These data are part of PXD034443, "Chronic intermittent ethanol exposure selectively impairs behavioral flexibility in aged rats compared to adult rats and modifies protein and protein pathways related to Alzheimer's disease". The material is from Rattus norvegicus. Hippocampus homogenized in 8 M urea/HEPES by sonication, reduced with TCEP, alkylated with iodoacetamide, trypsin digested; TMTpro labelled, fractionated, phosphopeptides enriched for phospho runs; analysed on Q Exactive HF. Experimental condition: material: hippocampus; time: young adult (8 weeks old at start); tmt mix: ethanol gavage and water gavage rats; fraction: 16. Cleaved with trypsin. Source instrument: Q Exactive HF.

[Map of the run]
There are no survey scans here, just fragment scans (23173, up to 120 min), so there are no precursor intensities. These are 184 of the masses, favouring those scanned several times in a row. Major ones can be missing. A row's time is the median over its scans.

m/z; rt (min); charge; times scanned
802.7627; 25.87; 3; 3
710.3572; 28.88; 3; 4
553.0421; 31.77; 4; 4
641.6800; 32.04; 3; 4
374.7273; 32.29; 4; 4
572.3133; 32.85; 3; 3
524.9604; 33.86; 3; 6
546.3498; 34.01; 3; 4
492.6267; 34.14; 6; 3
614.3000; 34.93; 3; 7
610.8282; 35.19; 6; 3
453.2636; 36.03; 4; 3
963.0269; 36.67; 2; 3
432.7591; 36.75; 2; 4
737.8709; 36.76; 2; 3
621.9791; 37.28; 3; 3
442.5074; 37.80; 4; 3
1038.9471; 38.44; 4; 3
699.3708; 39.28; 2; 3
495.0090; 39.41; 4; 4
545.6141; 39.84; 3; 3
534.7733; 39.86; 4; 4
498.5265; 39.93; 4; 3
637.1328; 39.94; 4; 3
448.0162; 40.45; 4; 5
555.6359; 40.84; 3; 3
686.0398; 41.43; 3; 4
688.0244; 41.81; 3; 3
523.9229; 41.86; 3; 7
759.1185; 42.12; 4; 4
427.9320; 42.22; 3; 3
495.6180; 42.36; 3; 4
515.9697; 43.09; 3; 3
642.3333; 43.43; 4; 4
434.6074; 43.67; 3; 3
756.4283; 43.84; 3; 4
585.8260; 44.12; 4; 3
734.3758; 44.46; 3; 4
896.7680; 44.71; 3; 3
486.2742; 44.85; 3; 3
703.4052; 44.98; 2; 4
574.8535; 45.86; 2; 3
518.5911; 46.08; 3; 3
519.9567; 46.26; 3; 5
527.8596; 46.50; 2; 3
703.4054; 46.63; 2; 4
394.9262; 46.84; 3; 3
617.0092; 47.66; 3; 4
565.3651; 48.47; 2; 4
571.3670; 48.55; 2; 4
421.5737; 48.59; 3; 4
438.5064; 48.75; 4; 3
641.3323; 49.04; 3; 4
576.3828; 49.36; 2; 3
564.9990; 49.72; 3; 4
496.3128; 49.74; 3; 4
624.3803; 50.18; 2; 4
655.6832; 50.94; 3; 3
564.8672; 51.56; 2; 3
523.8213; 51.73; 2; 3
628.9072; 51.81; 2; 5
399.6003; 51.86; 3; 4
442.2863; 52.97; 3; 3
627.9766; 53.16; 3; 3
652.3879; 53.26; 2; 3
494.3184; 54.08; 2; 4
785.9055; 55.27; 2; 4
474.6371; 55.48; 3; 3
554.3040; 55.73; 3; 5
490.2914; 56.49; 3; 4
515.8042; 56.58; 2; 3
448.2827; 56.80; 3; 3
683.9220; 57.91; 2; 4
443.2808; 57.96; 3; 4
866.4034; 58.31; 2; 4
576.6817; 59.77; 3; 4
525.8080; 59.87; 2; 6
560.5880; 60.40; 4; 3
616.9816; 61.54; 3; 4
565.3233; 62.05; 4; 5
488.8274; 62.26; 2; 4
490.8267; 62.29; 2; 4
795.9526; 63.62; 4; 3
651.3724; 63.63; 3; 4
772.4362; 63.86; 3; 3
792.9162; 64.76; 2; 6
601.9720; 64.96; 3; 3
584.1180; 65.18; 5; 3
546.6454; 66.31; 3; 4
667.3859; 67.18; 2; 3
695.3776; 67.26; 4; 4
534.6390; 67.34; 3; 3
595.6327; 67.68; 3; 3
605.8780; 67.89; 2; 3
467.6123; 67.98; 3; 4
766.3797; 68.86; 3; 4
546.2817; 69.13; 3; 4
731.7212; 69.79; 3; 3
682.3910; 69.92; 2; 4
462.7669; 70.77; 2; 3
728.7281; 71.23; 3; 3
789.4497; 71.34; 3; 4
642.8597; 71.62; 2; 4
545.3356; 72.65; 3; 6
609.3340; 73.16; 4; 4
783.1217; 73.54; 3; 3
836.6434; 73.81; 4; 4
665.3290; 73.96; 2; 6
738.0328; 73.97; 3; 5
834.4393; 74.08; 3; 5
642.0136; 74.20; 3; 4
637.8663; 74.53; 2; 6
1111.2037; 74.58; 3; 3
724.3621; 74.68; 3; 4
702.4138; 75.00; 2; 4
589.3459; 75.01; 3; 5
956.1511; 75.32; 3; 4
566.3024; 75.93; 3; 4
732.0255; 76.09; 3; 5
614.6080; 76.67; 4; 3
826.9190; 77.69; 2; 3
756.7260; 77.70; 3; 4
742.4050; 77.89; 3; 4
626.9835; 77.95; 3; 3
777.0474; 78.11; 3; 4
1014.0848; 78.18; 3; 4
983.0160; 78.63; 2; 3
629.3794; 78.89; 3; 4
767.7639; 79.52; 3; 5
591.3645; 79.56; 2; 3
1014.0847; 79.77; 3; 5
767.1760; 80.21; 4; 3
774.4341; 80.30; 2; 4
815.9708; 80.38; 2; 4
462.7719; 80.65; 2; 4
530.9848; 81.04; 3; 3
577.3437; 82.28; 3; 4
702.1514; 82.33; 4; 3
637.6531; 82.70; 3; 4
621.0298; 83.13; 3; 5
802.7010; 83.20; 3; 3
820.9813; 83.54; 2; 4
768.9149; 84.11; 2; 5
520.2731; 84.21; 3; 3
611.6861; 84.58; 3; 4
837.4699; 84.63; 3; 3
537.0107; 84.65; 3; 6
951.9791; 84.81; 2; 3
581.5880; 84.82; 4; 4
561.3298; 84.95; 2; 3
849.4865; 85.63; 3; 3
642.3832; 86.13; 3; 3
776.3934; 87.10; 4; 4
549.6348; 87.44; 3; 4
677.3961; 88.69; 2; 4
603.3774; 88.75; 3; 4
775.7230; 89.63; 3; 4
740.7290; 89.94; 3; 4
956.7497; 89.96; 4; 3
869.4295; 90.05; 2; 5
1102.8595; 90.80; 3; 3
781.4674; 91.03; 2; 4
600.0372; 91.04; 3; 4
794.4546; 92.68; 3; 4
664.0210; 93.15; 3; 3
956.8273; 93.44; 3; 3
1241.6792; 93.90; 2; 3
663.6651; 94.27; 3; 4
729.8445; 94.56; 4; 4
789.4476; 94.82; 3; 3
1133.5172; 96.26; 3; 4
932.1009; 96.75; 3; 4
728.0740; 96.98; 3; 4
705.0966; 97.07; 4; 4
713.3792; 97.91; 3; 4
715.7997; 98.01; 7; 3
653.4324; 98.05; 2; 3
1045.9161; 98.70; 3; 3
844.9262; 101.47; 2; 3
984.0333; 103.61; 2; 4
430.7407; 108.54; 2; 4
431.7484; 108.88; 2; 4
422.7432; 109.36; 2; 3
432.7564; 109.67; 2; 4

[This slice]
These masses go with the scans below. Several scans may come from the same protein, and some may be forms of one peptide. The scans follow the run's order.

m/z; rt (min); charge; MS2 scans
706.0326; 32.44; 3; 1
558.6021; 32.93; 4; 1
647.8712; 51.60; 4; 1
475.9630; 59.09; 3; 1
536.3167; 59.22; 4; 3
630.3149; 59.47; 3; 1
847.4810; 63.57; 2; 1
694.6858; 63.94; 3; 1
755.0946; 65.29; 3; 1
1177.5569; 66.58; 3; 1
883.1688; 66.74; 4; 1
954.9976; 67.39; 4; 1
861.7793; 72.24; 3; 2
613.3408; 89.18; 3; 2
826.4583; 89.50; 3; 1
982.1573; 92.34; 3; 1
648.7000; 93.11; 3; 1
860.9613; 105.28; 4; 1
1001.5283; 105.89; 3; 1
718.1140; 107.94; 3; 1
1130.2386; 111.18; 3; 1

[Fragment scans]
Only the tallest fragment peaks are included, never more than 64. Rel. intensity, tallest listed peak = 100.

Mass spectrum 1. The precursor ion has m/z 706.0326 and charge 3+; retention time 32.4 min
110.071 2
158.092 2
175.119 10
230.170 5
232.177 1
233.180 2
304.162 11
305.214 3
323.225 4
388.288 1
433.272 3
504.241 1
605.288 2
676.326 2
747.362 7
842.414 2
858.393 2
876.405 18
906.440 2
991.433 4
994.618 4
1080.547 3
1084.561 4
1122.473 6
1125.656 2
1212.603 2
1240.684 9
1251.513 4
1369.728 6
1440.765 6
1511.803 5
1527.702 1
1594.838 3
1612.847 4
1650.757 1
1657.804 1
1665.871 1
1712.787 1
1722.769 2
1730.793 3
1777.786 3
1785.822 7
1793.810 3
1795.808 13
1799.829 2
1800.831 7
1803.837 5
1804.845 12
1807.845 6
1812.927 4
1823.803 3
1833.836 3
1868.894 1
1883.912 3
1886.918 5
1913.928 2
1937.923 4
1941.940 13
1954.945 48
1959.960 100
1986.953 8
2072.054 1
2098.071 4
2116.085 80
Marked peaks: 175.12 y1 | 304.16 y2 | 504.24 y4 | 605.29 y5 | 676.33 y6 | 747.36 y7 | 876.41 y8 | 991.43 y9 | 1122.47 y10 | 1251.51 y11 | 842.41 y12++ | 433.27 b1 | 994.62 b3 | 1125.66 b4 | 1240.68 b5 | 1369.73 b6 | 1440.77 b7 | 1511.80 b8 | 1612.85 b9 | 1812.93 b11 | 158.09 y1-NH3 | 858.39 y8-H2O | 1594.84 b9-H2O | 1665.87 b10-H2O | 2116.09 p | 305.21 intact tag
Proposed peptide: [TMTpro]-QK[TMTpro]EMDEAATAEER
Posterior probability: 99%
Source protein: Eukaryotic translation initiation factor 4 gamma 1 (Eif4g1, D3ZU13)

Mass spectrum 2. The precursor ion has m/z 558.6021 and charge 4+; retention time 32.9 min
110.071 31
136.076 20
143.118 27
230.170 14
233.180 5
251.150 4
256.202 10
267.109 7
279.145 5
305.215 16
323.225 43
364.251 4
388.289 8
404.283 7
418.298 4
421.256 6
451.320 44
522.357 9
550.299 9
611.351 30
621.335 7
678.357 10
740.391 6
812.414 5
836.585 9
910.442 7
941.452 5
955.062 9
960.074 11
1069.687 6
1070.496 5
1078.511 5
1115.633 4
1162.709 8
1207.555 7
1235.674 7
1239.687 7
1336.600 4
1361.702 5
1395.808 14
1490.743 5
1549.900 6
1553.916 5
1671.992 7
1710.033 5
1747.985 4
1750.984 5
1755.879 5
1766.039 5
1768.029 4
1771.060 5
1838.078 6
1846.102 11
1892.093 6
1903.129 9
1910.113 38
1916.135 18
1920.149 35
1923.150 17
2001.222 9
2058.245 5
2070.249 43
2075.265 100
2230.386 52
Marked peaks: 451.32 y1 | 522.36 y2 | 1069.69 y4 | 1395.81 y7 | 404.28 b1 | 836.59 b2 | 1162.71 b5 | 1710.03 b7 | 305.22 intact tag
Proposed peptide: [TMTpro]-VK[TMTpro]PNDK[TMTpro]DAK[TMTpro]
Posterior probability: 90%
Source protein: Serine/threonine-protein phosphatase 5 (Ppp5c, P53042)

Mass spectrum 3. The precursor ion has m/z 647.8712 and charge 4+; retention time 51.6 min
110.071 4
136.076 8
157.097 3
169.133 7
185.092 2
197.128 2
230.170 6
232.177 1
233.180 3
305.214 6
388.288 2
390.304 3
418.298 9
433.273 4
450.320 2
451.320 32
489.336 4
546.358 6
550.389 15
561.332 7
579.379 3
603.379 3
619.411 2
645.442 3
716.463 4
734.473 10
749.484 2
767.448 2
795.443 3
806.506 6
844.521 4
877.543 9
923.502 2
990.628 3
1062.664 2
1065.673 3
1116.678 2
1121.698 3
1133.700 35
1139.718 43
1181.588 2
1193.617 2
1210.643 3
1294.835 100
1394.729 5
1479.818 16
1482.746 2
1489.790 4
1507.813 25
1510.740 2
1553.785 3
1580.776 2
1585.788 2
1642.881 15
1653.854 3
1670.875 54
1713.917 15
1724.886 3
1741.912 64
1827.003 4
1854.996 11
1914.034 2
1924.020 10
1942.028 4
Marked peaks: 451.32 y1 | 550.39 y2 | 734.47 y4 | 433.27 b1 | 561.33 b2 | 795.44 b4 | 923.50 b5 | 1210.64 b7 | 1394.73 b9 | 1507.81 b10 | 1670.88 b11 | 1741.91 b12 | 1855.00 b13 | 1942.03 b14 | 716.46 y4-H2O | 1193.62 b7-NH3 | 1489.79 b10-H2O | 1653.85 b11-NH3 | 1724.89 b12-NH3 | 1924.02 b14-H2O | 767.45 a4 | 1479.82 a10 | 1642.88 a11 | 1713.92 a12 | 1827.00 a13 | 1914.03 a14 | 157.10 internal-PS-CO | 169.13 internal-PV-CO | 185.09 internal-PS | 197.13 internal-PV | 110.07 imm(H) | 136.08 imm(Y) | 305.21 intact tag
Proposed peptide: [TMTpro]-QQPHQMRPSLYALSPVK[TMTpro]
Posterior probability: 99%
Source protein: Synaptopodin (Synpo, Q9Z327)

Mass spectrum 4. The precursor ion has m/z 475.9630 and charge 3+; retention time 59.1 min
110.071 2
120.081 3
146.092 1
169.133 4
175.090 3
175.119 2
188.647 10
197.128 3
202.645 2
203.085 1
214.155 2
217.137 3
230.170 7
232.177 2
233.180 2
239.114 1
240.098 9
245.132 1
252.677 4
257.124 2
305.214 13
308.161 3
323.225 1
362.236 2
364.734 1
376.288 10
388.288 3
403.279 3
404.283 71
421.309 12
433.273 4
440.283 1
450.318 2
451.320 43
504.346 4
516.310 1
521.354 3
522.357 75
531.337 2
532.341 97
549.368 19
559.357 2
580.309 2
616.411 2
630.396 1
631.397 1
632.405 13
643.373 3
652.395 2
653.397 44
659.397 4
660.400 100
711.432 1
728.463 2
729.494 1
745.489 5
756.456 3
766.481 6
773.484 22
Marked peaks: 451.32 y1 | 522.36 y2 | 653.40 y3 | 766.48 y4 | 404.28 b1 | 532.34 b2 | 660.40 b3 | 773.48 b4 | 643.37 b3-NH3 | 756.46 b4-NH3 | 376.29 a1 | 504.35 a2 | 632.41 a3 | 745.49 a4 | 175.09 internal-MA-CO | 203.09 internal-MA | 217.14 internal-LM-CO | 245.13 internal-LM | 257.12 internal-QQ | 305.21 intact tag
Proposed peptide: [TMTpro]-VQQLMAK[TMTpro]
Posterior probability: 99%
Source protein: Eukaryotic translation initiation factor 4 gamma 1 (Eif4g1, D3ZU13)

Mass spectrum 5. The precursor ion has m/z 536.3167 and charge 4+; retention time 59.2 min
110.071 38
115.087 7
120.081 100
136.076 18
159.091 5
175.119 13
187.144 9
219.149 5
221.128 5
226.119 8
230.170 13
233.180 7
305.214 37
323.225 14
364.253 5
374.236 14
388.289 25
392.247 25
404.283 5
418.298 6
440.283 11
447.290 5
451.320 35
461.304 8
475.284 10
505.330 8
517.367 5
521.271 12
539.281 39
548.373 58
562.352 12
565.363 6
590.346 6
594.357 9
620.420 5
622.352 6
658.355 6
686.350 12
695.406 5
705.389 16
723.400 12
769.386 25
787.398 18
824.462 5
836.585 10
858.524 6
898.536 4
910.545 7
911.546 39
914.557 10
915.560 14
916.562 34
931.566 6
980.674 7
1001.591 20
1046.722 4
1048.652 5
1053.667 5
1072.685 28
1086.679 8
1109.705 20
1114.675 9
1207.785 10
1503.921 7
Marked peaks: 451.32 y1 | 548.37 y2 | 980.67 y3 | 392.25 b1 | 539.28 b2 | 686.35 b3 | 787.40 b4 | 475.28 b2-CH4SO | 521.27 b2-H2O | 622.35 b3-CH4SO | 723.40 b4-CH4SO | 769.39 b4-H2O | 364.25 a1 | 658.36 a3 | 120.08 imm(F) | 305.21 intact tag
Proposed peptide: [TMTpro]-SM[Oxidation]FTFVEK[TMTpro]PK[TMTpro]
Posterior probability: 99%
Source protein: Synaptopodin (Synpo, Q9Z327)

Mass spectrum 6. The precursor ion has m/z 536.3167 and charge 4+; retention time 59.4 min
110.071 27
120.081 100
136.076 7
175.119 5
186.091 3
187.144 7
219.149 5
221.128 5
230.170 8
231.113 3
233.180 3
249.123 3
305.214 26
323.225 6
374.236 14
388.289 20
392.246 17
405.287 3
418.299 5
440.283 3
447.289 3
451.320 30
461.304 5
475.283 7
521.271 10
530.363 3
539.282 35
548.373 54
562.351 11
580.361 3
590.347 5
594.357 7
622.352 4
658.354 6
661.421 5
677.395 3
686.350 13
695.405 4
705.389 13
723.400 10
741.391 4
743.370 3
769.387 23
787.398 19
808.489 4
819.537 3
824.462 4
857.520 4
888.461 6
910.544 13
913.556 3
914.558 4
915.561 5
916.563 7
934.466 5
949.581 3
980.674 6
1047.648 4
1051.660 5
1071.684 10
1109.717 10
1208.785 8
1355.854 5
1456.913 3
The same precursor as scan 5 and at about the same time. The peaks in common include that scan's b1, b2, b3, b4, y1, y2 and y3.
Marked peaks: 451.32 y1 | 548.37 y2 | 980.67 y3 | 1109.72 y4 | 1208.79 y5 | 1355.85 y6 | 1456.91 y7 | 392.25 b1 | 539.28 b2 | 686.35 b3 | 787.40 b4 | 934.47 b5 | 530.36 y2-H2O | 475.28 b2-CH4SO | 521.27 b2-H2O | 622.35 b3-CH4SO | 723.40 b4-CH4SO | 769.39 b4-H2O | 658.35 a3 | 221.13 internal-FT-CO | 231.11 internal-FT-H2O | 249.12 internal-FT | 562.35 internal-EK[TMTpro] | 661.42 internal-VEK[TMTpro] | 808.49 internal-FVEK[TMTpro] | 120.08 imm(F) | 305.21 intact tag
Proposed peptide: [TMTpro]-SM[Oxidation]FTFVEK[TMTpro]PK[TMTpro]
Posterior probability: 99%
Source protein: Synaptopodin (Synpo, Q9Z327)

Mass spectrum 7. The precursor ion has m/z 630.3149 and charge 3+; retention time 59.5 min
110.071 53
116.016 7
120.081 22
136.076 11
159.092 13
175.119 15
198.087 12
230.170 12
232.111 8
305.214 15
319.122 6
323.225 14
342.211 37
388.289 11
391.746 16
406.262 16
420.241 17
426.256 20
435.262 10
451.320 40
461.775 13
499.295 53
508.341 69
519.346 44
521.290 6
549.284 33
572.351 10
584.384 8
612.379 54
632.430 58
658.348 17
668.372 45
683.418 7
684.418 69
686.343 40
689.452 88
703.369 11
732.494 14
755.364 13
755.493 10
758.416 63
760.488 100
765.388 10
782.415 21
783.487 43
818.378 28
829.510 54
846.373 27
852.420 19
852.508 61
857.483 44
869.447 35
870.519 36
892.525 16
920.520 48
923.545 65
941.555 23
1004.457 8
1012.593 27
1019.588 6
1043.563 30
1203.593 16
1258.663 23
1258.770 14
Marked peaks: 175.12 y1 | 572.35 y5 | 758.42 y7 | 857.48 y8 | 1043.56 y9 | 1203.59 y10 | 420.24 b1 | 549.28 b2 | 686.34 b3 | 846.37 b4 | 521.29 a2 | 658.35 a3 | 818.38 a4 | 110.07 imm(H) | 159.09 imm(W) | 305.21 intact tag
Proposed peptide: [TMTpro]-DEHC[Carbamidomethyl]WVGELNGLR
Posterior probability: 99%
Source protein: Small G protein signaling modulator 3 (Sgsm3, Q6P6R7)

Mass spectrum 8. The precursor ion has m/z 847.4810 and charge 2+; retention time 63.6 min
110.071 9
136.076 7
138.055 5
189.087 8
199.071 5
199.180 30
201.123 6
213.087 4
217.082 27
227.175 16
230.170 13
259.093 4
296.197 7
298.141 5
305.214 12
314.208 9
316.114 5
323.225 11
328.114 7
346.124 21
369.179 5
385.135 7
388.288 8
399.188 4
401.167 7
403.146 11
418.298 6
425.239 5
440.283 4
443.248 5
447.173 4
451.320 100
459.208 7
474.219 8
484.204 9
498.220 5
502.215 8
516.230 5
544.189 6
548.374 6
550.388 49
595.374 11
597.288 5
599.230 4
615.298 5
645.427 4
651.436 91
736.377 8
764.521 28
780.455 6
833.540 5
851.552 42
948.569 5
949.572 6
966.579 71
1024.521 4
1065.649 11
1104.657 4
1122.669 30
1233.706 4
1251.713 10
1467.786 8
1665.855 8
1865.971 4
Marked peaks: 451.32 y1 | 550.39 y2 | 651.44 y3 | 764.52 y4 | 851.55 y5 | 966.58 y6 | 1065.65 y7 | 1122.67 y8 | 1251.71 y9 | 1467.79 y11 | 227.18 b2 | 314.21 b3 | 443.25 b4 | 833.54 y5-H2O | 948.57 y6-H2O | 1104.66 y8-H2O | 1233.71 y9-H2O | 296.20 b3-H2O | 425.24 b4-H2O | 199.18 a2 | 189.09 internal-SE-CO | 199.07 internal-SE-H2O | 201.12 internal-IS | 217.08 internal-SE | 259.09 internal-EE | 316.11 internal-EEG | 328.11 internal-SEE-H2O | 346.12 internal-SEE | 401.17 internal-EGVD | 403.15 internal-SEEG | 459.21 internal-ISEE | 305.21 intact tag | 949.57 y6-H2O isotope
Proposed peptide: LISEEGVDSLTVK[TMTpro]
Posterior probability: 99%
Source protein: Mitochondrial proton/calcium exchanger protein (Letm1, Q5XIN6)

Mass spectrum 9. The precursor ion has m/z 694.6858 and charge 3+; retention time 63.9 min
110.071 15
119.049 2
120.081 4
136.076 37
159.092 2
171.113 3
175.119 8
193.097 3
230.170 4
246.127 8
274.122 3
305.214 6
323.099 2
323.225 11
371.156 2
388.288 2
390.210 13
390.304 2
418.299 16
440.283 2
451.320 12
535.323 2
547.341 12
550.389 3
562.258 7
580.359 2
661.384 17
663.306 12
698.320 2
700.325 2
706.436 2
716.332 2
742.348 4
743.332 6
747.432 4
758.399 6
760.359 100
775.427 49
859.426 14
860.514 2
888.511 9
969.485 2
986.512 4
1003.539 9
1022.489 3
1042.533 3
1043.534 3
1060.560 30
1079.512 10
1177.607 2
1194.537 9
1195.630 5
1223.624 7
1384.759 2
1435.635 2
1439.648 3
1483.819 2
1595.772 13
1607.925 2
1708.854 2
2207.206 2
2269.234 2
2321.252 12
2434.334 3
Marked peaks: 175.12 y1 | 390.21 y3 | 562.26 y5 | 663.31 y6 | 760.36 y7 | 859.43 y8 | 1022.49 y9 | 1079.51 y10 | 1194.54 y11 | 418.30 b1 | 547.34 b2 | 661.38 b3 | 775.43 b4 | 888.51 b5 | 1003.54 b6 | 1060.56 b7 | 1223.62 b8 | 742.35 y7-H2O | 743.33 y7-NH3 | 758.40 b4-NH3 | 986.51 b6-NH3 | 1043.53 b7-NH3 | 390.30 a1 | 747.43 a4 | 860.51 a5 | 1195.63 a8 | 371.16 internal-PTGD | 136.08 imm(Y) | 305.21 intact tag
Proposed peptide: [TMTpro]-LENNLDGYVPTGDSQR
Posterior probability: 99%
Source protein: Activity-regulated cytoskeleton-associated protein (Arc, Q63053)

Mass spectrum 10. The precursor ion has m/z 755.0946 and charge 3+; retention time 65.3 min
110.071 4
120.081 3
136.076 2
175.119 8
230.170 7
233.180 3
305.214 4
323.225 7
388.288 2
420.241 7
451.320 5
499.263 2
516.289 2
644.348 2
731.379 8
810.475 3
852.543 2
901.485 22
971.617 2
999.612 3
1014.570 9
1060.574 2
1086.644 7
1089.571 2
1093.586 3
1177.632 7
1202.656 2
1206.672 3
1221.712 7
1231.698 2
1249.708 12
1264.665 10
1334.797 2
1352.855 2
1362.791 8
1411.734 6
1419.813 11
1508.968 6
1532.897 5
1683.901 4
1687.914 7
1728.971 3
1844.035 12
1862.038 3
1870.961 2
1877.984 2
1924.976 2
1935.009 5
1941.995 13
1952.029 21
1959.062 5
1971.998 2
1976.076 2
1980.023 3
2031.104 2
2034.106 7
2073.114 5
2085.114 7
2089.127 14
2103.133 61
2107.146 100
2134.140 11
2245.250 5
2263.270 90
Marked peaks: 175.12 y1 | 516.29 y4 | 644.35 y5 | 731.38 y6 | 901.49 y8 | 1014.57 y9 | 1177.63 y10 | 1264.67 y11 | 1411.73 y12 | 1844.04 y13 | 420.24 b1 | 852.54 b2 | 999.61 b3 | 1086.64 b4 | 1249.71 b5 | 1362.79 b6 | 1419.81 b7 | 1532.90 b8 | 810.48 b9++ | 1862.04 b11 | 1976.08 b12 | 499.26 y4-NH3 | 1231.70 b5-H2O | 1959.06 b12-NH3 | 971.62 a3 | 1221.71 a5 | 1334.80 a6 | 2263.27 p | 120.08 imm(F) | 136.08 imm(Y) | 305.21 intact tag
Proposed peptide: [TMTpro]-DK[TMTpro]FSYIGLSQNNLR
Posterior probability: 99%
Source protein: RAN binding protein 9 (Ranbp9, A0A8I5Y176)

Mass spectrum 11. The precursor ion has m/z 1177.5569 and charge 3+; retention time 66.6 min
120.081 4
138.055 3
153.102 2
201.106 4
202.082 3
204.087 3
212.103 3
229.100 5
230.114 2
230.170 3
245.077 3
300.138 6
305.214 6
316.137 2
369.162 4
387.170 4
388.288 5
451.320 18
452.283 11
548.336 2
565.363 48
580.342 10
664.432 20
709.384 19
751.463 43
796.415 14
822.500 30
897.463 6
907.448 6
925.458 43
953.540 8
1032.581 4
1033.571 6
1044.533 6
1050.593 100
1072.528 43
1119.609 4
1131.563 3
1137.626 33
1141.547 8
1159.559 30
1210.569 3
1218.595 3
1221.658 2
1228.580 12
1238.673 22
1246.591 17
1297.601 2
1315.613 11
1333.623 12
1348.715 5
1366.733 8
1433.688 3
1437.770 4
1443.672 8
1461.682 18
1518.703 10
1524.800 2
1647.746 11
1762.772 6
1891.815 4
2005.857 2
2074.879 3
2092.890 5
Marked peaks: 451.32 y1 | 565.36 y2 | 664.43 y3 | 751.46 y4 | 822.50 y5 | 953.54 y6 | 1050.59 y7 | 1137.63 y8 | 1238.67 y9 | 1366.73 y10 | 1437.77 y11 | 1524.80 y12 | 452.28 b1 | 580.34 b2 | 709.38 b3 | 796.42 b4 | 925.46 b5 | 1072.53 b6 | 1159.56 b7 | 1246.59 b8 | 1333.62 b9 | 1461.68 b10 | 1518.70 b11 | 1647.75 b12 | 1762.77 b13 | 1891.82 b14 | 2005.86 b15 | 2092.89 b16 | 548.34 y2-NH3 | 1032.58 y7-H2O | 1033.57 y7-NH3 | 1119.61 y8-H2O | 1221.66 y9-NH3 | 1348.72 y10-H2O | 907.45 b5-H2O | 1141.55 b7-H2O | 1228.58 b8-H2O | 1315.61 b9-H2O | 1443.67 b10-H2O | 2074.88 b16-H2O | 897.46 a5 | 1044.53 a6 | 1131.56 a7 | 1218.60 a8 | 1433.69 a10 | 201.11 internal-PM-CO | 202.08 internal-NS | 212.10 internal-QT-H2O | 229.10 internal-PM | 230.11 internal-QT | 245.08 internal-ED | 300.14 internal-PMA | 387.17 internal-SPMA | 120.08 imm(F) | 305.21 intact tag
Proposed peptide: [TMTpro]-FQESEFSSSQGEDENSAQTSPMASVNK[TMTpro] as its M+1 isotope
Posterior probability: 99%
Source protein: Family with sequence similarity 169, member A (Fam169a, A0A8I6G2A6)

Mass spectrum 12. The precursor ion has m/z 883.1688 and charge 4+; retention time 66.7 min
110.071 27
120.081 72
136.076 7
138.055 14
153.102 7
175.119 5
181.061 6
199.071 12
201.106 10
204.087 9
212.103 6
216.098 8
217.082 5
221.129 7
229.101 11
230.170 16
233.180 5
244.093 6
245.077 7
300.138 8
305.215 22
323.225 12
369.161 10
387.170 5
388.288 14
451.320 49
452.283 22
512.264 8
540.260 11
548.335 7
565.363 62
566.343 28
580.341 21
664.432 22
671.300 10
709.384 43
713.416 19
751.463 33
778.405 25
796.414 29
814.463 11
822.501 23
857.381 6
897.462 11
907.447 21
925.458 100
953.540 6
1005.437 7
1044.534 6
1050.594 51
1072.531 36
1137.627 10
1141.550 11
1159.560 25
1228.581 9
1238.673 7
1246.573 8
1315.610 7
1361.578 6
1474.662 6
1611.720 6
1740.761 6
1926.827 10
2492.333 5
Marked peaks: 451.32 y1 | 565.36 y2 | 664.43 y3 | 751.46 y4 | 822.50 y5 | 953.54 y6 | 1050.59 y7 | 1137.63 y8 | 1238.67 y9 | 452.28 b1 | 580.34 b2 | 709.38 b3 | 796.41 b4 | 925.46 b5 | 1072.53 b6 | 1159.56 b7 | 548.34 y2-NH3 | 778.41 b4-H2O | 907.45 b5-H2O | 1141.55 b7-H2O | 1228.58 b8-H2O | 1315.61 b9-H2O | 897.46 a5 | 1044.53 a6 | 199.07 internal-ES-H2O | 201.11 internal-PM-CO | 216.10 internal-SQ | 217.08 internal-ES | 229.10 internal-PM | 244.09 internal-EN | 245.08 internal-ED | 300.14 internal-PMA | 387.17 internal-SPMA | 120.08 imm(F) | 305.22 intact tag
Proposed peptide: [TMTpro]-FQESEFSSSQGEDENSAQTSPMASVNK[TMTpro]
Posterior probability: 99%
Source protein: Family with sequence similarity 169, member A (Fam169a, A0A8I6G2A6)

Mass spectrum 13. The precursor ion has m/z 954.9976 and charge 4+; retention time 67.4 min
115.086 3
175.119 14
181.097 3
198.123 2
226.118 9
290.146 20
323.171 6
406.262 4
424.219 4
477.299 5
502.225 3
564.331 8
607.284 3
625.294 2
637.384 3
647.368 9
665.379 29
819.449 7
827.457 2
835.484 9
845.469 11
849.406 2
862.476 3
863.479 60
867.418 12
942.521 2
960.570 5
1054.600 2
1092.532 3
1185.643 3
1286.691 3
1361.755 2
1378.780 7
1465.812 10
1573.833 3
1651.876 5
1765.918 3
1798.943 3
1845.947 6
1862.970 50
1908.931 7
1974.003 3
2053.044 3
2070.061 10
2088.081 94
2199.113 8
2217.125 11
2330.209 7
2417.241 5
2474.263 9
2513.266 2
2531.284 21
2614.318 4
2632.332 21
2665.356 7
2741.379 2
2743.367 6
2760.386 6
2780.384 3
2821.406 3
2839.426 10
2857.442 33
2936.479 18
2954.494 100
Marked peaks: 175.12 y1 | 290.15 y2 | 502.23 y4 | 1054.60 y9 | 1378.78 y12 | 1465.81 y13 | 1651.88 y15 | 1765.92 y16 | 1862.97 y17 | 2088.08 y19 | 2217.13 y20 | 2330.21 y21 | 2417.24 y22 | 2474.26 y23 | 2531.28 y24 | 2632.33 y25 | 2760.39 y26 | 2857.44 y27 | 2954.49 y28 | 406.26 b1 | 477.30 b2 | 564.33 b3 | 665.38 b4 | 863.48 b6 | 1185.64 b9 | 1286.69 b10 | 1361.76 y12-NH3 | 1845.95 y17-NH3 | 1974.00 y18-NH3 | 2070.06 y19-H2O | 2199.11 y20-H2O | 2513.27 y24-H2O | 2614.32 y25-H2O | 2743.37 y26-NH3 | 2839.43 y27-H2O | 2936.48 y28-H2O | 647.37 b4-H2O | 845.47 b6-H2O | 942.52 b7-H2O | 637.38 a4 | 835.48 a6 | 198.12 internal-PQ-CO | 226.12 internal-PQ | 323.17 internal-PPQ | 424.22 internal-TPPQ
Proposed peptide: [TMTpro]-TASTPTPPQTGGSLEPQPNGESPQVAVIIRPDDR
Posterior probability: 99%
Source protein: Eukaryotic translation initiation factor 4 gamma 1 (Eif4g1, D3ZU13)

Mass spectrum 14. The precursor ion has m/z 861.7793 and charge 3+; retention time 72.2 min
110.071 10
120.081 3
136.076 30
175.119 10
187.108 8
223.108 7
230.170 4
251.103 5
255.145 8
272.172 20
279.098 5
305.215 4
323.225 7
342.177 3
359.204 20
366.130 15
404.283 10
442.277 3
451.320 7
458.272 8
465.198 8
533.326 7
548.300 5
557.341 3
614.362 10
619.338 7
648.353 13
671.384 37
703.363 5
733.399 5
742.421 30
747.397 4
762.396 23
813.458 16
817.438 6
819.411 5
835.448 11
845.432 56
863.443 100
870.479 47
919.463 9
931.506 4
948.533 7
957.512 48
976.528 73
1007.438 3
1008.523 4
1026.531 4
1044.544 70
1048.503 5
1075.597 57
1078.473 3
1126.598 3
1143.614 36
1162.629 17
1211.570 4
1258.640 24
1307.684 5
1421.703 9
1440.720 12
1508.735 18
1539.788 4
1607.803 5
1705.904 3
Marked peaks: 175.12 y1 | 272.17 y2 | 359.20 y3 | 458.27 y4 | 557.34 y5 | 614.36 y6 | 671.38 y7 | 742.42 y8 | 813.46 y9 | 870.48 y10 | 957.51 y11 | 1044.54 y12 | 1143.61 y13 | 1258.64 y14 | 1421.70 y15 | 1508.74 y16 | 1607.80 y17 | 404.28 b1 | 533.33 b2 | 648.35 b3 | 762.40 b4 | 863.44 b5 | 976.53 b6 | 1075.60 b7 | 1162.63 b8 | 1440.72 b10 | 1539.79 b11 | 255.15 y2-NH3 | 342.18 y3-NH3 | 1026.53 y12-H2O | 845.43 b5-H2O | 1307.68 b9-H2O | 835.45 a5 | 948.53 a6 | 187.11 internal-VS | 223.11 internal-SY-CO | 251.10 internal-SY | 279.10 internal-YD | 366.13 internal-SYD | 465.20 internal-VSYD | 136.08 imm(Y) | 305.22 intact tag
Proposed peptide: [TMTpro]-VEDNTLVSYDVSSGAAGGVVSPR
Posterior probability: 99%
Source protein: StAR-related lipid transfer protein 3 (Stard3, A0A9K3Y7H2)

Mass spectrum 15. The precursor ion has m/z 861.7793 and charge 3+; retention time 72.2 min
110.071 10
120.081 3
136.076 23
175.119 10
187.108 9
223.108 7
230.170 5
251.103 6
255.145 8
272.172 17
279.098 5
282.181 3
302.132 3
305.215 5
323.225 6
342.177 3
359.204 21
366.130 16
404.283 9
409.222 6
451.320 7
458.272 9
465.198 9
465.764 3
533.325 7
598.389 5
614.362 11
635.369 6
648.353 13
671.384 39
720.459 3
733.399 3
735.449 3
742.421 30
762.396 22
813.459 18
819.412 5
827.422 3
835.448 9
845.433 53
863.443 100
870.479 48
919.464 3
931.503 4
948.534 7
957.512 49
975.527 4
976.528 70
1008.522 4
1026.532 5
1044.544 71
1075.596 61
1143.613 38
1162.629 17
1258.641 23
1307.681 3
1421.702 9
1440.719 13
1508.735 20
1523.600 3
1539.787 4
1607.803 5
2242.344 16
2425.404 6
Same precursor as scan 14 and at about the same time. Shared peaks include that scan's y10, y11, y12, y13, y14, y15, y16 and y17.
Marked peaks: 175.12 y1 | 272.17 y2 | 359.20 y3 | 458.27 y4 | 614.36 y6 | 671.38 y7 | 742.42 y8 | 813.46 y9 | 870.48 y10 | 957.51 y11 | 1044.54 y12 | 1143.61 y13 | 1258.64 y14 | 1421.70 y15 | 1508.74 y16 | 1607.80 y17 | 404.28 b1 | 533.33 b2 | 648.35 b3 | 762.40 b4 | 863.44 b5 | 976.53 b6 | 1075.60 b7 | 1162.63 b8 | 1440.72 b10 | 1539.79 b11 | 255.15 y2-NH3 | 342.18 y3-NH3 | 1026.53 y12-H2O | 845.43 b5-H2O | 1307.68 b9-H2O | 835.45 a5 | 948.53 a6 | 187.11 internal-VS | 223.11 internal-SY-CO | 251.10 internal-SY | 279.10 internal-YD | 366.13 internal-SYD | 465.20 internal-VSYD | 136.08 imm(Y) | 305.22 intact tag
Proposed peptide: [TMTpro]-VEDNTLVSYDVSSGAAGGVVSPR
Posterior probability: 99%
Source protein: StAR-related lipid transfer protein 3 (Stard3, A0A9K3Y7H2)

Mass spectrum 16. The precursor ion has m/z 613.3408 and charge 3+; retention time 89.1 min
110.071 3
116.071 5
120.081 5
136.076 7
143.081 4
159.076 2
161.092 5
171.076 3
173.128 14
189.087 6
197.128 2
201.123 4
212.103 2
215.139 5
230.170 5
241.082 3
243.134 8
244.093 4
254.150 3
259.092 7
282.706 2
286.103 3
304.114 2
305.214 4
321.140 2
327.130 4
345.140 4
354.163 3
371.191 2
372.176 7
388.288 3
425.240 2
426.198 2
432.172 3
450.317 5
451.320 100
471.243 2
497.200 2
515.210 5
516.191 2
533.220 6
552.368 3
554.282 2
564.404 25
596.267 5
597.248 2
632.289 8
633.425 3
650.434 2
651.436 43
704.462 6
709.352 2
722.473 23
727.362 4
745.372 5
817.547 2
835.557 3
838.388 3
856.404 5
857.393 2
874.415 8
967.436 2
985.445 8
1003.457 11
Marked peaks: 451.32 y1 | 564.40 y2 | 282.71 y2++ | 651.44 y3 | 722.47 y4 | 835.56 y5 | 189.09 b2 | 304.11 b3 | 432.17 b4 | 533.22 b5 | 632.29 b6 | 745.37 b7 | 874.42 b8 | 1003.46 b9 | 633.43 y3-H2O | 704.46 y4-H2O | 817.55 y5-H2O | 171.08 b2-H2O | 286.10 b3-H2O | 515.21 b5-H2O | 516.19 b5-NH3 | 727.36 b7-H2O | 856.40 b8-H2O | 857.39 b8-NH3 | 985.45 b9-H2O | 161.09 a2 | 159.08 internal-AS | 173.13 internal-TV-CO | 201.12 internal-TV | 215.14 internal-LE-CO | 241.08 internal-EE-H2O | 243.13 internal-LE | 244.09 internal-DQ | 259.09 internal-EE | 327.13 internal-TDQ-H2O | 345.14 internal-TDQ | 354.16 internal-LEE-H2O | 372.18 internal-LEE | 471.24 internal-VLEE | 305.21 intact tag
Proposed peptide: STDQTVLEELASIK[TMTpro]
Posterior probability: 99%
Source protein: RAN binding protein 9 (Ranbp9, A0A8I5Y176)

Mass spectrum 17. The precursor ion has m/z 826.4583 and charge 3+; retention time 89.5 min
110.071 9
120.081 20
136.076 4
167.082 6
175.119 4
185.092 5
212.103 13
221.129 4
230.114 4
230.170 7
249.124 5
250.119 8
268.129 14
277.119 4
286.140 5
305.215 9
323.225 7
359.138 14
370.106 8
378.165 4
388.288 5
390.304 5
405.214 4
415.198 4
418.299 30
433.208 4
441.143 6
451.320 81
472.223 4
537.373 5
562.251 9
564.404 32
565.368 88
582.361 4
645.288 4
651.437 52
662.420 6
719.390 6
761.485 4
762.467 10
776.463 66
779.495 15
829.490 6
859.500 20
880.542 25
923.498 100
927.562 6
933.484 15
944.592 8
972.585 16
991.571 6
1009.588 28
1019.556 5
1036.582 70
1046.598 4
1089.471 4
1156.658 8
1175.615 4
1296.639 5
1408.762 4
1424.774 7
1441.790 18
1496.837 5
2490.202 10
Marked peaks: 451.32 y1 | 564.40 y2 | 651.44 y3 | 779.50 y4 | 880.54 y5 | 1009.59 y6 | 1156.66 y7 | 1441.79 y10 | 418.30 b1 | 565.37 b2 | 662.42 b3 | 776.46 b4 | 923.50 b5 | 1036.58 b6 | 761.49 y4-H2O | 762.47 y4-NH3 | 991.57 y6-H2O | 859.50 b5-CH4SO | 972.59 b6-CH4SO | 1019.56 b6-NH3 | 390.30 a1 | 537.37 a2 | 167.08 internal-PS-H2O | 185.09 internal-PS | 212.10 internal-PN | 221.13 internal-TF-CO | 230.11 internal-TQ | 249.12 internal-TF | 268.13 internal-PST-H2O | 277.12 internal-FE | 286.14 internal-PST | 359.14 internal-PNM[Oxidation] | 378.17 internal-TFE | 433.21 internal-PSTF | 472.22 internal-PNM[Oxidation]L | 562.25 internal-PSTFE | 120.08 imm(F) | 305.22 intact tag
Proposed peptide: [TMTpro]-LFPNM[Oxidation]LPSTFETQSIK[TMTpro]
Posterior probability: 99%
Source protein: Mitochondrial proton/calcium exchanger protein (Letm1, Q5XIN6)

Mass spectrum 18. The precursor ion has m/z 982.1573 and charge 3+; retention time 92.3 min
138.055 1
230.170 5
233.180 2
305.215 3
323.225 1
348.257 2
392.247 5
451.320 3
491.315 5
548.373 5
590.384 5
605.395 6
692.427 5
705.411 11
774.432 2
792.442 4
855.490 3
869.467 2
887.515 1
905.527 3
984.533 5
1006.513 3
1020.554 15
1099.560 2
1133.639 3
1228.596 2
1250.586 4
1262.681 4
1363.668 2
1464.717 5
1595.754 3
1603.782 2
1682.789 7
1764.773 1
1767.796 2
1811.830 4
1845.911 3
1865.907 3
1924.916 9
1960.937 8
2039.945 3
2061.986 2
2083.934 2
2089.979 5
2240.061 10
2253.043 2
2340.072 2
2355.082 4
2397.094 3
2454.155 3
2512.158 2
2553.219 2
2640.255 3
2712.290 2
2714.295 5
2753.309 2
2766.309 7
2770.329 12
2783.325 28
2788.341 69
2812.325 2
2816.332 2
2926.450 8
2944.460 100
Marked peaks: 451.32 y1 | 548.37 y2 | 605.40 y3 | 692.43 y4 | 855.49 y5 | 984.53 y6 | 1099.56 y7 | 1250.59 y8 | 1363.67 y9 | 1464.72 y10 | 1595.75 y11 | 1682.79 y12 | 1811.83 y13 | 1924.92 y14 | 2039.95 y15 | 2240.06 y17 | 2355.08 y18 | 2454.16 y19 | 2553.22 y20 | 392.25 b1 | 491.32 b2 | 590.38 b3 | 705.41 b4 | 792.44 b5 | 905.53 b6 | 1020.55 b7 | 1133.64 b8 | 1262.68 b9 | 1845.91 b14 | 1960.94 b15 | 2089.98 b16 | 2253.04 b17 | 2340.07 b18 | 2397.09 b19 | 774.43 b5-H2O | 887.52 b6-H2O | 2061.99 a16 | 2944.46 p | 305.22 intact tag
Proposed peptide: [TMTpro]-SVVDSLDIESMTIEDEYSGPK[TMTpro] with a sodium ion in place of a proton (+21.982 Da) (unlocalised)
Posterior probability: 90%
Source protein: Serine/threonine-protein phosphatase 5 (Ppp5c, P53042)

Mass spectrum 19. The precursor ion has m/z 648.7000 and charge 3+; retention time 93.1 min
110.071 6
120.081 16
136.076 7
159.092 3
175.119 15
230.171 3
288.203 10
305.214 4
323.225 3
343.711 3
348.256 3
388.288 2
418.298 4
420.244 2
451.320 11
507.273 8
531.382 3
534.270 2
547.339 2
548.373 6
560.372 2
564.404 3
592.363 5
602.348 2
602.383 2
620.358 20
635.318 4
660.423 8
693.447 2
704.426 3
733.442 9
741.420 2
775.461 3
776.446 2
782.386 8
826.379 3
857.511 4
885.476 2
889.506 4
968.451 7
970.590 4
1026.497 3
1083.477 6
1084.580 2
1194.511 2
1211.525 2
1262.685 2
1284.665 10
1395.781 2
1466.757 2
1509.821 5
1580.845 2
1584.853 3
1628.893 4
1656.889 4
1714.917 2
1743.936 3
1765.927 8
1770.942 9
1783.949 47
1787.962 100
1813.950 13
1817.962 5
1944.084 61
Marked peaks: 175.12 y1 | 288.20 y2 | 1262.69 y11 | 418.30 b1 | 531.38 b2 | 1395.78 b10 | 1509.82 b11 | 1656.89 b12 | 1628.89 a12 | 1944.08 p | 120.08 imm(F) | 305.21 intact tag
Proposed peptide: [TMTpro]-LLELQSIGTNNFLR, carrying a sodium ion in place of a proton (+21.982 Da) at an undetermined site
Posterior probability: 40%
Source protein: Mitochondrial proton/calcium exchanger protein (Letm1, Q5XIN6), if the peptide is right

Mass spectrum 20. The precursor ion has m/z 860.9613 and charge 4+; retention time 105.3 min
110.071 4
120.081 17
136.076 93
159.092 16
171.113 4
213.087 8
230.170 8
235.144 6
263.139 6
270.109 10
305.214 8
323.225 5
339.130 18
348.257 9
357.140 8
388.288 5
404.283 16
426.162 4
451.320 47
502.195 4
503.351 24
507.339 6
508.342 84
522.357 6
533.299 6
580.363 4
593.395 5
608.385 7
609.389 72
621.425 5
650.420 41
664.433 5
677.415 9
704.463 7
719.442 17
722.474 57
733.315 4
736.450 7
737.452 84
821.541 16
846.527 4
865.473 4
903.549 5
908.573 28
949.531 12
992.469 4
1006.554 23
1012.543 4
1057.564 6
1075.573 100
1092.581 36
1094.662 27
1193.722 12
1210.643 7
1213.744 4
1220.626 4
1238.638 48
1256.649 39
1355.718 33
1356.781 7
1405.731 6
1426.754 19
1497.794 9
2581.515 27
Marked peaks: 451.32 y1 | 508.34 y2 | 609.39 y3 | 722.47 y4 | 821.54 y5 | 908.57 y6 | 1094.66 y7 | 1193.72 y8 | 1356.78 y9 | 404.28 b1 | 503.35 b2 | 650.42 b3 | 737.45 b4 | 949.53 b6 | 1006.55 b7 | 1256.65 b9 | 1355.72 b10 | 1426.75 b11 | 1497.79 b12 | 704.46 y4-H2O | 719.44 b4-H2O | 1075.57 b8-H2O | 1238.64 b9-H2O | 171.11 internal-VA | 213.09 internal-PD | 235.14 internal-YV-CO | 263.14 internal-YV | 270.11 internal-PDG | 357.14 internal-SPDG | 120.08 imm(F) | 136.08 imm(Y) | 159.09 imm(W) | 305.21 intact tag
Proposed peptide: [TMTpro]-VVFSPDGSYVAAGSADGSLYVWSVLTGK[TMTpro]
Posterior probability: 99%
Source protein: Autophagy-related protein 16-1 (Atg16l1, A0A0G2K9U6)

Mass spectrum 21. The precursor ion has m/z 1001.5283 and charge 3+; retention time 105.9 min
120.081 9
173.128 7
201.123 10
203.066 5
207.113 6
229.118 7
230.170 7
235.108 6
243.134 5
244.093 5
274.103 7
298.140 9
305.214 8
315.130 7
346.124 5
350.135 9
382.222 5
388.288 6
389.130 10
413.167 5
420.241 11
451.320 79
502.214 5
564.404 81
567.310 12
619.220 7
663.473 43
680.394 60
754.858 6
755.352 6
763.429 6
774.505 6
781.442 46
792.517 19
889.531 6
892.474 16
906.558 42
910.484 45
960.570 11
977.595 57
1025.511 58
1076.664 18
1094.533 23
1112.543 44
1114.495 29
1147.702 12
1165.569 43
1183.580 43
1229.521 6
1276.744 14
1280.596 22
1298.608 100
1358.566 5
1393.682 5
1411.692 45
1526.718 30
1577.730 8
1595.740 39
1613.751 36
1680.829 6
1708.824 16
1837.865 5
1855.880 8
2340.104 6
Marked peaks: 451.32 y1 | 564.40 y2 | 663.47 y3 | 792.52 y4 | 906.56 y5 | 977.60 y6 | 1076.66 y7 | 1147.70 y8 | 1276.74 y9 | 420.24 b1 | 567.31 b2 | 680.39 b3 | 781.44 b4 | 910.48 b5 | 1025.51 b6 | 1112.54 b7 | 1183.58 b8 | 1298.61 b9 | 1411.69 b10 | 1526.72 b11 | 1613.75 b12 | 1855.88 b14 | 2340.10 b19 | 774.51 y4-H2O | 889.53 y5-NH3 | 960.57 y6-NH3 | 763.43 b4-H2O | 892.47 b5-H2O | 1094.53 b7-H2O | 1165.57 b8-H2O | 1280.60 b9-H2O | 1393.68 b10-H2O | 1595.74 b12-H2O | 1708.82 b13-H2O | 1837.87 b14-H2O | 173.13 internal-SI-CO | 201.12 internal-SI | 203.07 internal-DS | 229.12 internal-DL | 243.13 internal-IE | 244.09 internal-NE | 274.10 internal-DSA | 315.13 internal-ANE | 346.12 internal-TED | 389.13 internal-DSAD | 120.08 imm(F) | 305.21 intact tag
Proposed peptide: [TMTpro]-DFLTEDSADLDSIEAVANEVLK[TMTpro]
Posterior probability: 99%
Source protein: Laminin subunit beta-1 (Lamb1, A0A8I5ZQ25)

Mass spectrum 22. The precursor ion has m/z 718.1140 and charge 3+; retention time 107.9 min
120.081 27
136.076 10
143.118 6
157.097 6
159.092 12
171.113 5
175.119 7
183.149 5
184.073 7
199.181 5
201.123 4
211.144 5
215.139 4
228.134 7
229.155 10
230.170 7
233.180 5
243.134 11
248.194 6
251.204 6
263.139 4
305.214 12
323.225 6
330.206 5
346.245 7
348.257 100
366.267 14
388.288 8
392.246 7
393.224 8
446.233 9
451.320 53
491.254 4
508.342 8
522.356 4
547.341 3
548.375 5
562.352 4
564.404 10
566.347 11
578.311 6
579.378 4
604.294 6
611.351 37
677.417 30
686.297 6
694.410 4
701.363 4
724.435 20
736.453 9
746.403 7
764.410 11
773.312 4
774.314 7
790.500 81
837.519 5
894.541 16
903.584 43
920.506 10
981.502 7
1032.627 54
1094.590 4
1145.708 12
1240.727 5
Marked peaks: 451.32 y1 | 611.35 y2 | 724.44 y3 | 837.52 y4 | 894.54 y5 | 677.42 b4 | 790.50 b5 | 903.58 b6 | 1032.63 b7 | 1145.71 b8 | 348.26 a1 | 143.12 internal-LG-CO | 171.11 internal-LG | 201.12 internal-SL | 215.14 internal-LE-CO | 243.13 internal-LE | 305.21 intact tag
Proposed peptide: [TMTpro]-ATSLLLEILGLLC[Carbamidomethyl]K[TMTpro]
Posterior probability: 99%
Source protein: Eukaryotic translation initiation factor 4 gamma 1 (Eif4g1, D3ZU13)

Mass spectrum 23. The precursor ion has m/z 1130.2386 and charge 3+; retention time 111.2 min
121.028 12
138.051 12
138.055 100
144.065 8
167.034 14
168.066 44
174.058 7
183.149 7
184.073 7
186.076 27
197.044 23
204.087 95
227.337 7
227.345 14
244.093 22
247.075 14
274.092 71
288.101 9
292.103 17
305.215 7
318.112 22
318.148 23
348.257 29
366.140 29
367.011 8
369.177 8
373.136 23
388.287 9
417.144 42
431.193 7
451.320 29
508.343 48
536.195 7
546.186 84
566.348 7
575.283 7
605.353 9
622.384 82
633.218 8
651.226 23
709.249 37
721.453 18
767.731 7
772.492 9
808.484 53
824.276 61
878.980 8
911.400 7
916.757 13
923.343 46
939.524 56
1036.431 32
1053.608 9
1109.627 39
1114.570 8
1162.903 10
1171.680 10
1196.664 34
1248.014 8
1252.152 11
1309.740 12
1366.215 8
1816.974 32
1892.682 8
Marked peaks: 451.32 y1 | 508.34 y2 | 622.38 y3 | 721.45 y4 | 808.48 y5 | 939.52 y6 | 1109.63 y8 | 1196.66 y9 | 1309.74 y10 | 174.06 b1 | 288.10 b2 | 417.14 b3 | 546.19 b4 | 709.25 b5 | 824.28 b6 | 923.34 b7 | 1036.43 b8 | 605.35 y3-NH3 | 244.09 internal-NE | 318.15 internal-MSV | 373.14 internal-NEE | 536.20 internal-NEEY | 305.22 intact tag
Proposed peptide: [Acetyl]-MNEEYDVIVLGTGLTEC[Carbamidomethyl]ILSGIMSVNGK[TMTpro]
Posterior probability: 99%
Source protein: Rab GDP dissociation inhibitor beta (Gdi2, P50399)

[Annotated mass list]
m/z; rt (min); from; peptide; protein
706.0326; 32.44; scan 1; [TMTpro]-QK[TMTpro]EMDEAATAEER; Eif4g1
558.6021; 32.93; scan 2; [TMTpro]-VK[TMTpro]PNDK[TMTpro]DAK[TMTpro]; Ppp5c
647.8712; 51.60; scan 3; [TMTpro]-QQPHQMRPSLYALSPVK[TMTpro]; Synpo
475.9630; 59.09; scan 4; [TMTpro]-VQQLMAK[TMTpro]; Eif4g1
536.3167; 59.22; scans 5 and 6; [TMTpro]-SM[Oxidation]FTFVEK[TMTpro]PK[TMTpro]; Synpo
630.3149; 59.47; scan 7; [TMTpro]-DEHC[Carbamidomethyl]WVGELNGLR; Sgsm3
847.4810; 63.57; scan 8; LISEEGVDSLTVK[TMTpro]; Letm1
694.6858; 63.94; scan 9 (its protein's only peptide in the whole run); [TMTpro]-LENNLDGYVPTGDSQR; Arc (rests on one peptide)
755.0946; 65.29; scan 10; [TMTpro]-DK[TMTpro]FSYIGLSQNNLR; Ranbp9
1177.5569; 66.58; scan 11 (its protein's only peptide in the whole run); [TMTpro]-FQESEFSSSQGEDENSAQTSPMASVNK[TMTpro] as its M+1 isotope; Fam169a (rests on one peptide)
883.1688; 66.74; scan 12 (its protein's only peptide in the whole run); [TMTpro]-FQESEFSSSQGEDENSAQTSPMASVNK[TMTpro]; Fam169a (rests on one peptide)
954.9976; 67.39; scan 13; [TMTpro]-TASTPTPPQTGGSLEPQPNGESPQVAVIIRPDDR; Eif4g1
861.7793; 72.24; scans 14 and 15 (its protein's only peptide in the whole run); [TMTpro]-VEDNTLVSYDVSSGAAGGVVSPR; Stard3 (rests on one peptide)
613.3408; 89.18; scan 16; STDQTVLEELASIK[TMTpro]; Ranbp9
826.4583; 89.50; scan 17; [TMTpro]-LFPNM[Oxidation]LPSTFETQSIK[TMTpro]; Letm1
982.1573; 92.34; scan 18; [TMTpro]-SVVDSLDIESMTIEDEYSGPK[TMTpro] + a sodium ion in place of a proton (+21.982 Da) (site open); Ppp5c
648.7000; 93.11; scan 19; [TMTpro]-LLELQSIGTNNFLR and a sodium ion in place of a proton (+21.982 Da), position not fixed by the fragments (only a guess); Letm1, if the peptide is right
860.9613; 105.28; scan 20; [TMTpro]-VVFSPDGSYVAAGSADGSLYVWSVLTGK[TMTpro]; Atg16l1
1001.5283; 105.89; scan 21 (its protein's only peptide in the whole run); [TMTpro]-DFLTEDSADLDSIEAVANEVLK[TMTpro]; Lamb1 (rests on one peptide)
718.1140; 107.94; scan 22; [TMTpro]-ATSLLLEILGLLC[Carbamidomethyl]K[TMTpro]; Eif4g1
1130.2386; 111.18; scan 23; [Acetyl]-MNEEYDVIVLGTGLTEC[Carbamidomethyl]ILSGIMSVNGK[TMTpro]; Gdi2

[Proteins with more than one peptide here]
- Scans 1, 4, 13 and 22: 4 peptides of Eukaryotic translation initiation factor 4 gamma 1 (Eif4g1, D3ZU13). These scans cover residues 209-242, 868-880, 1023-1029 and 1371-1384 of its 1599 residues.
- Scans 2 and 18: 2 peptides of Serine/threonine-protein phosphatase 5 (Ppp5c, P53042). These scans cover residues 125-133 and 160-180 of its 499 residues.
- Scans 3, 5 and 6: 2 peptides of Synaptopodin (Synpo, Q9Z327). These scans cover residues 612-621 and 794-810 of its 931 residues.
- Scans 8 and 17: 2 peptides of Mitochondrial proton/calcium exchanger protein (Letm1, Q5XIN6). These scans cover residues 230-245 and 360-372 of its 739 residues. Scan 19 may belong here too.
- Scans 10 and 16: 2 peptides of RAN binding protein 9 (Ranbp9, A0A8I5Y176). These scans cover residues 154-167 and 373-386 of its 709 residues.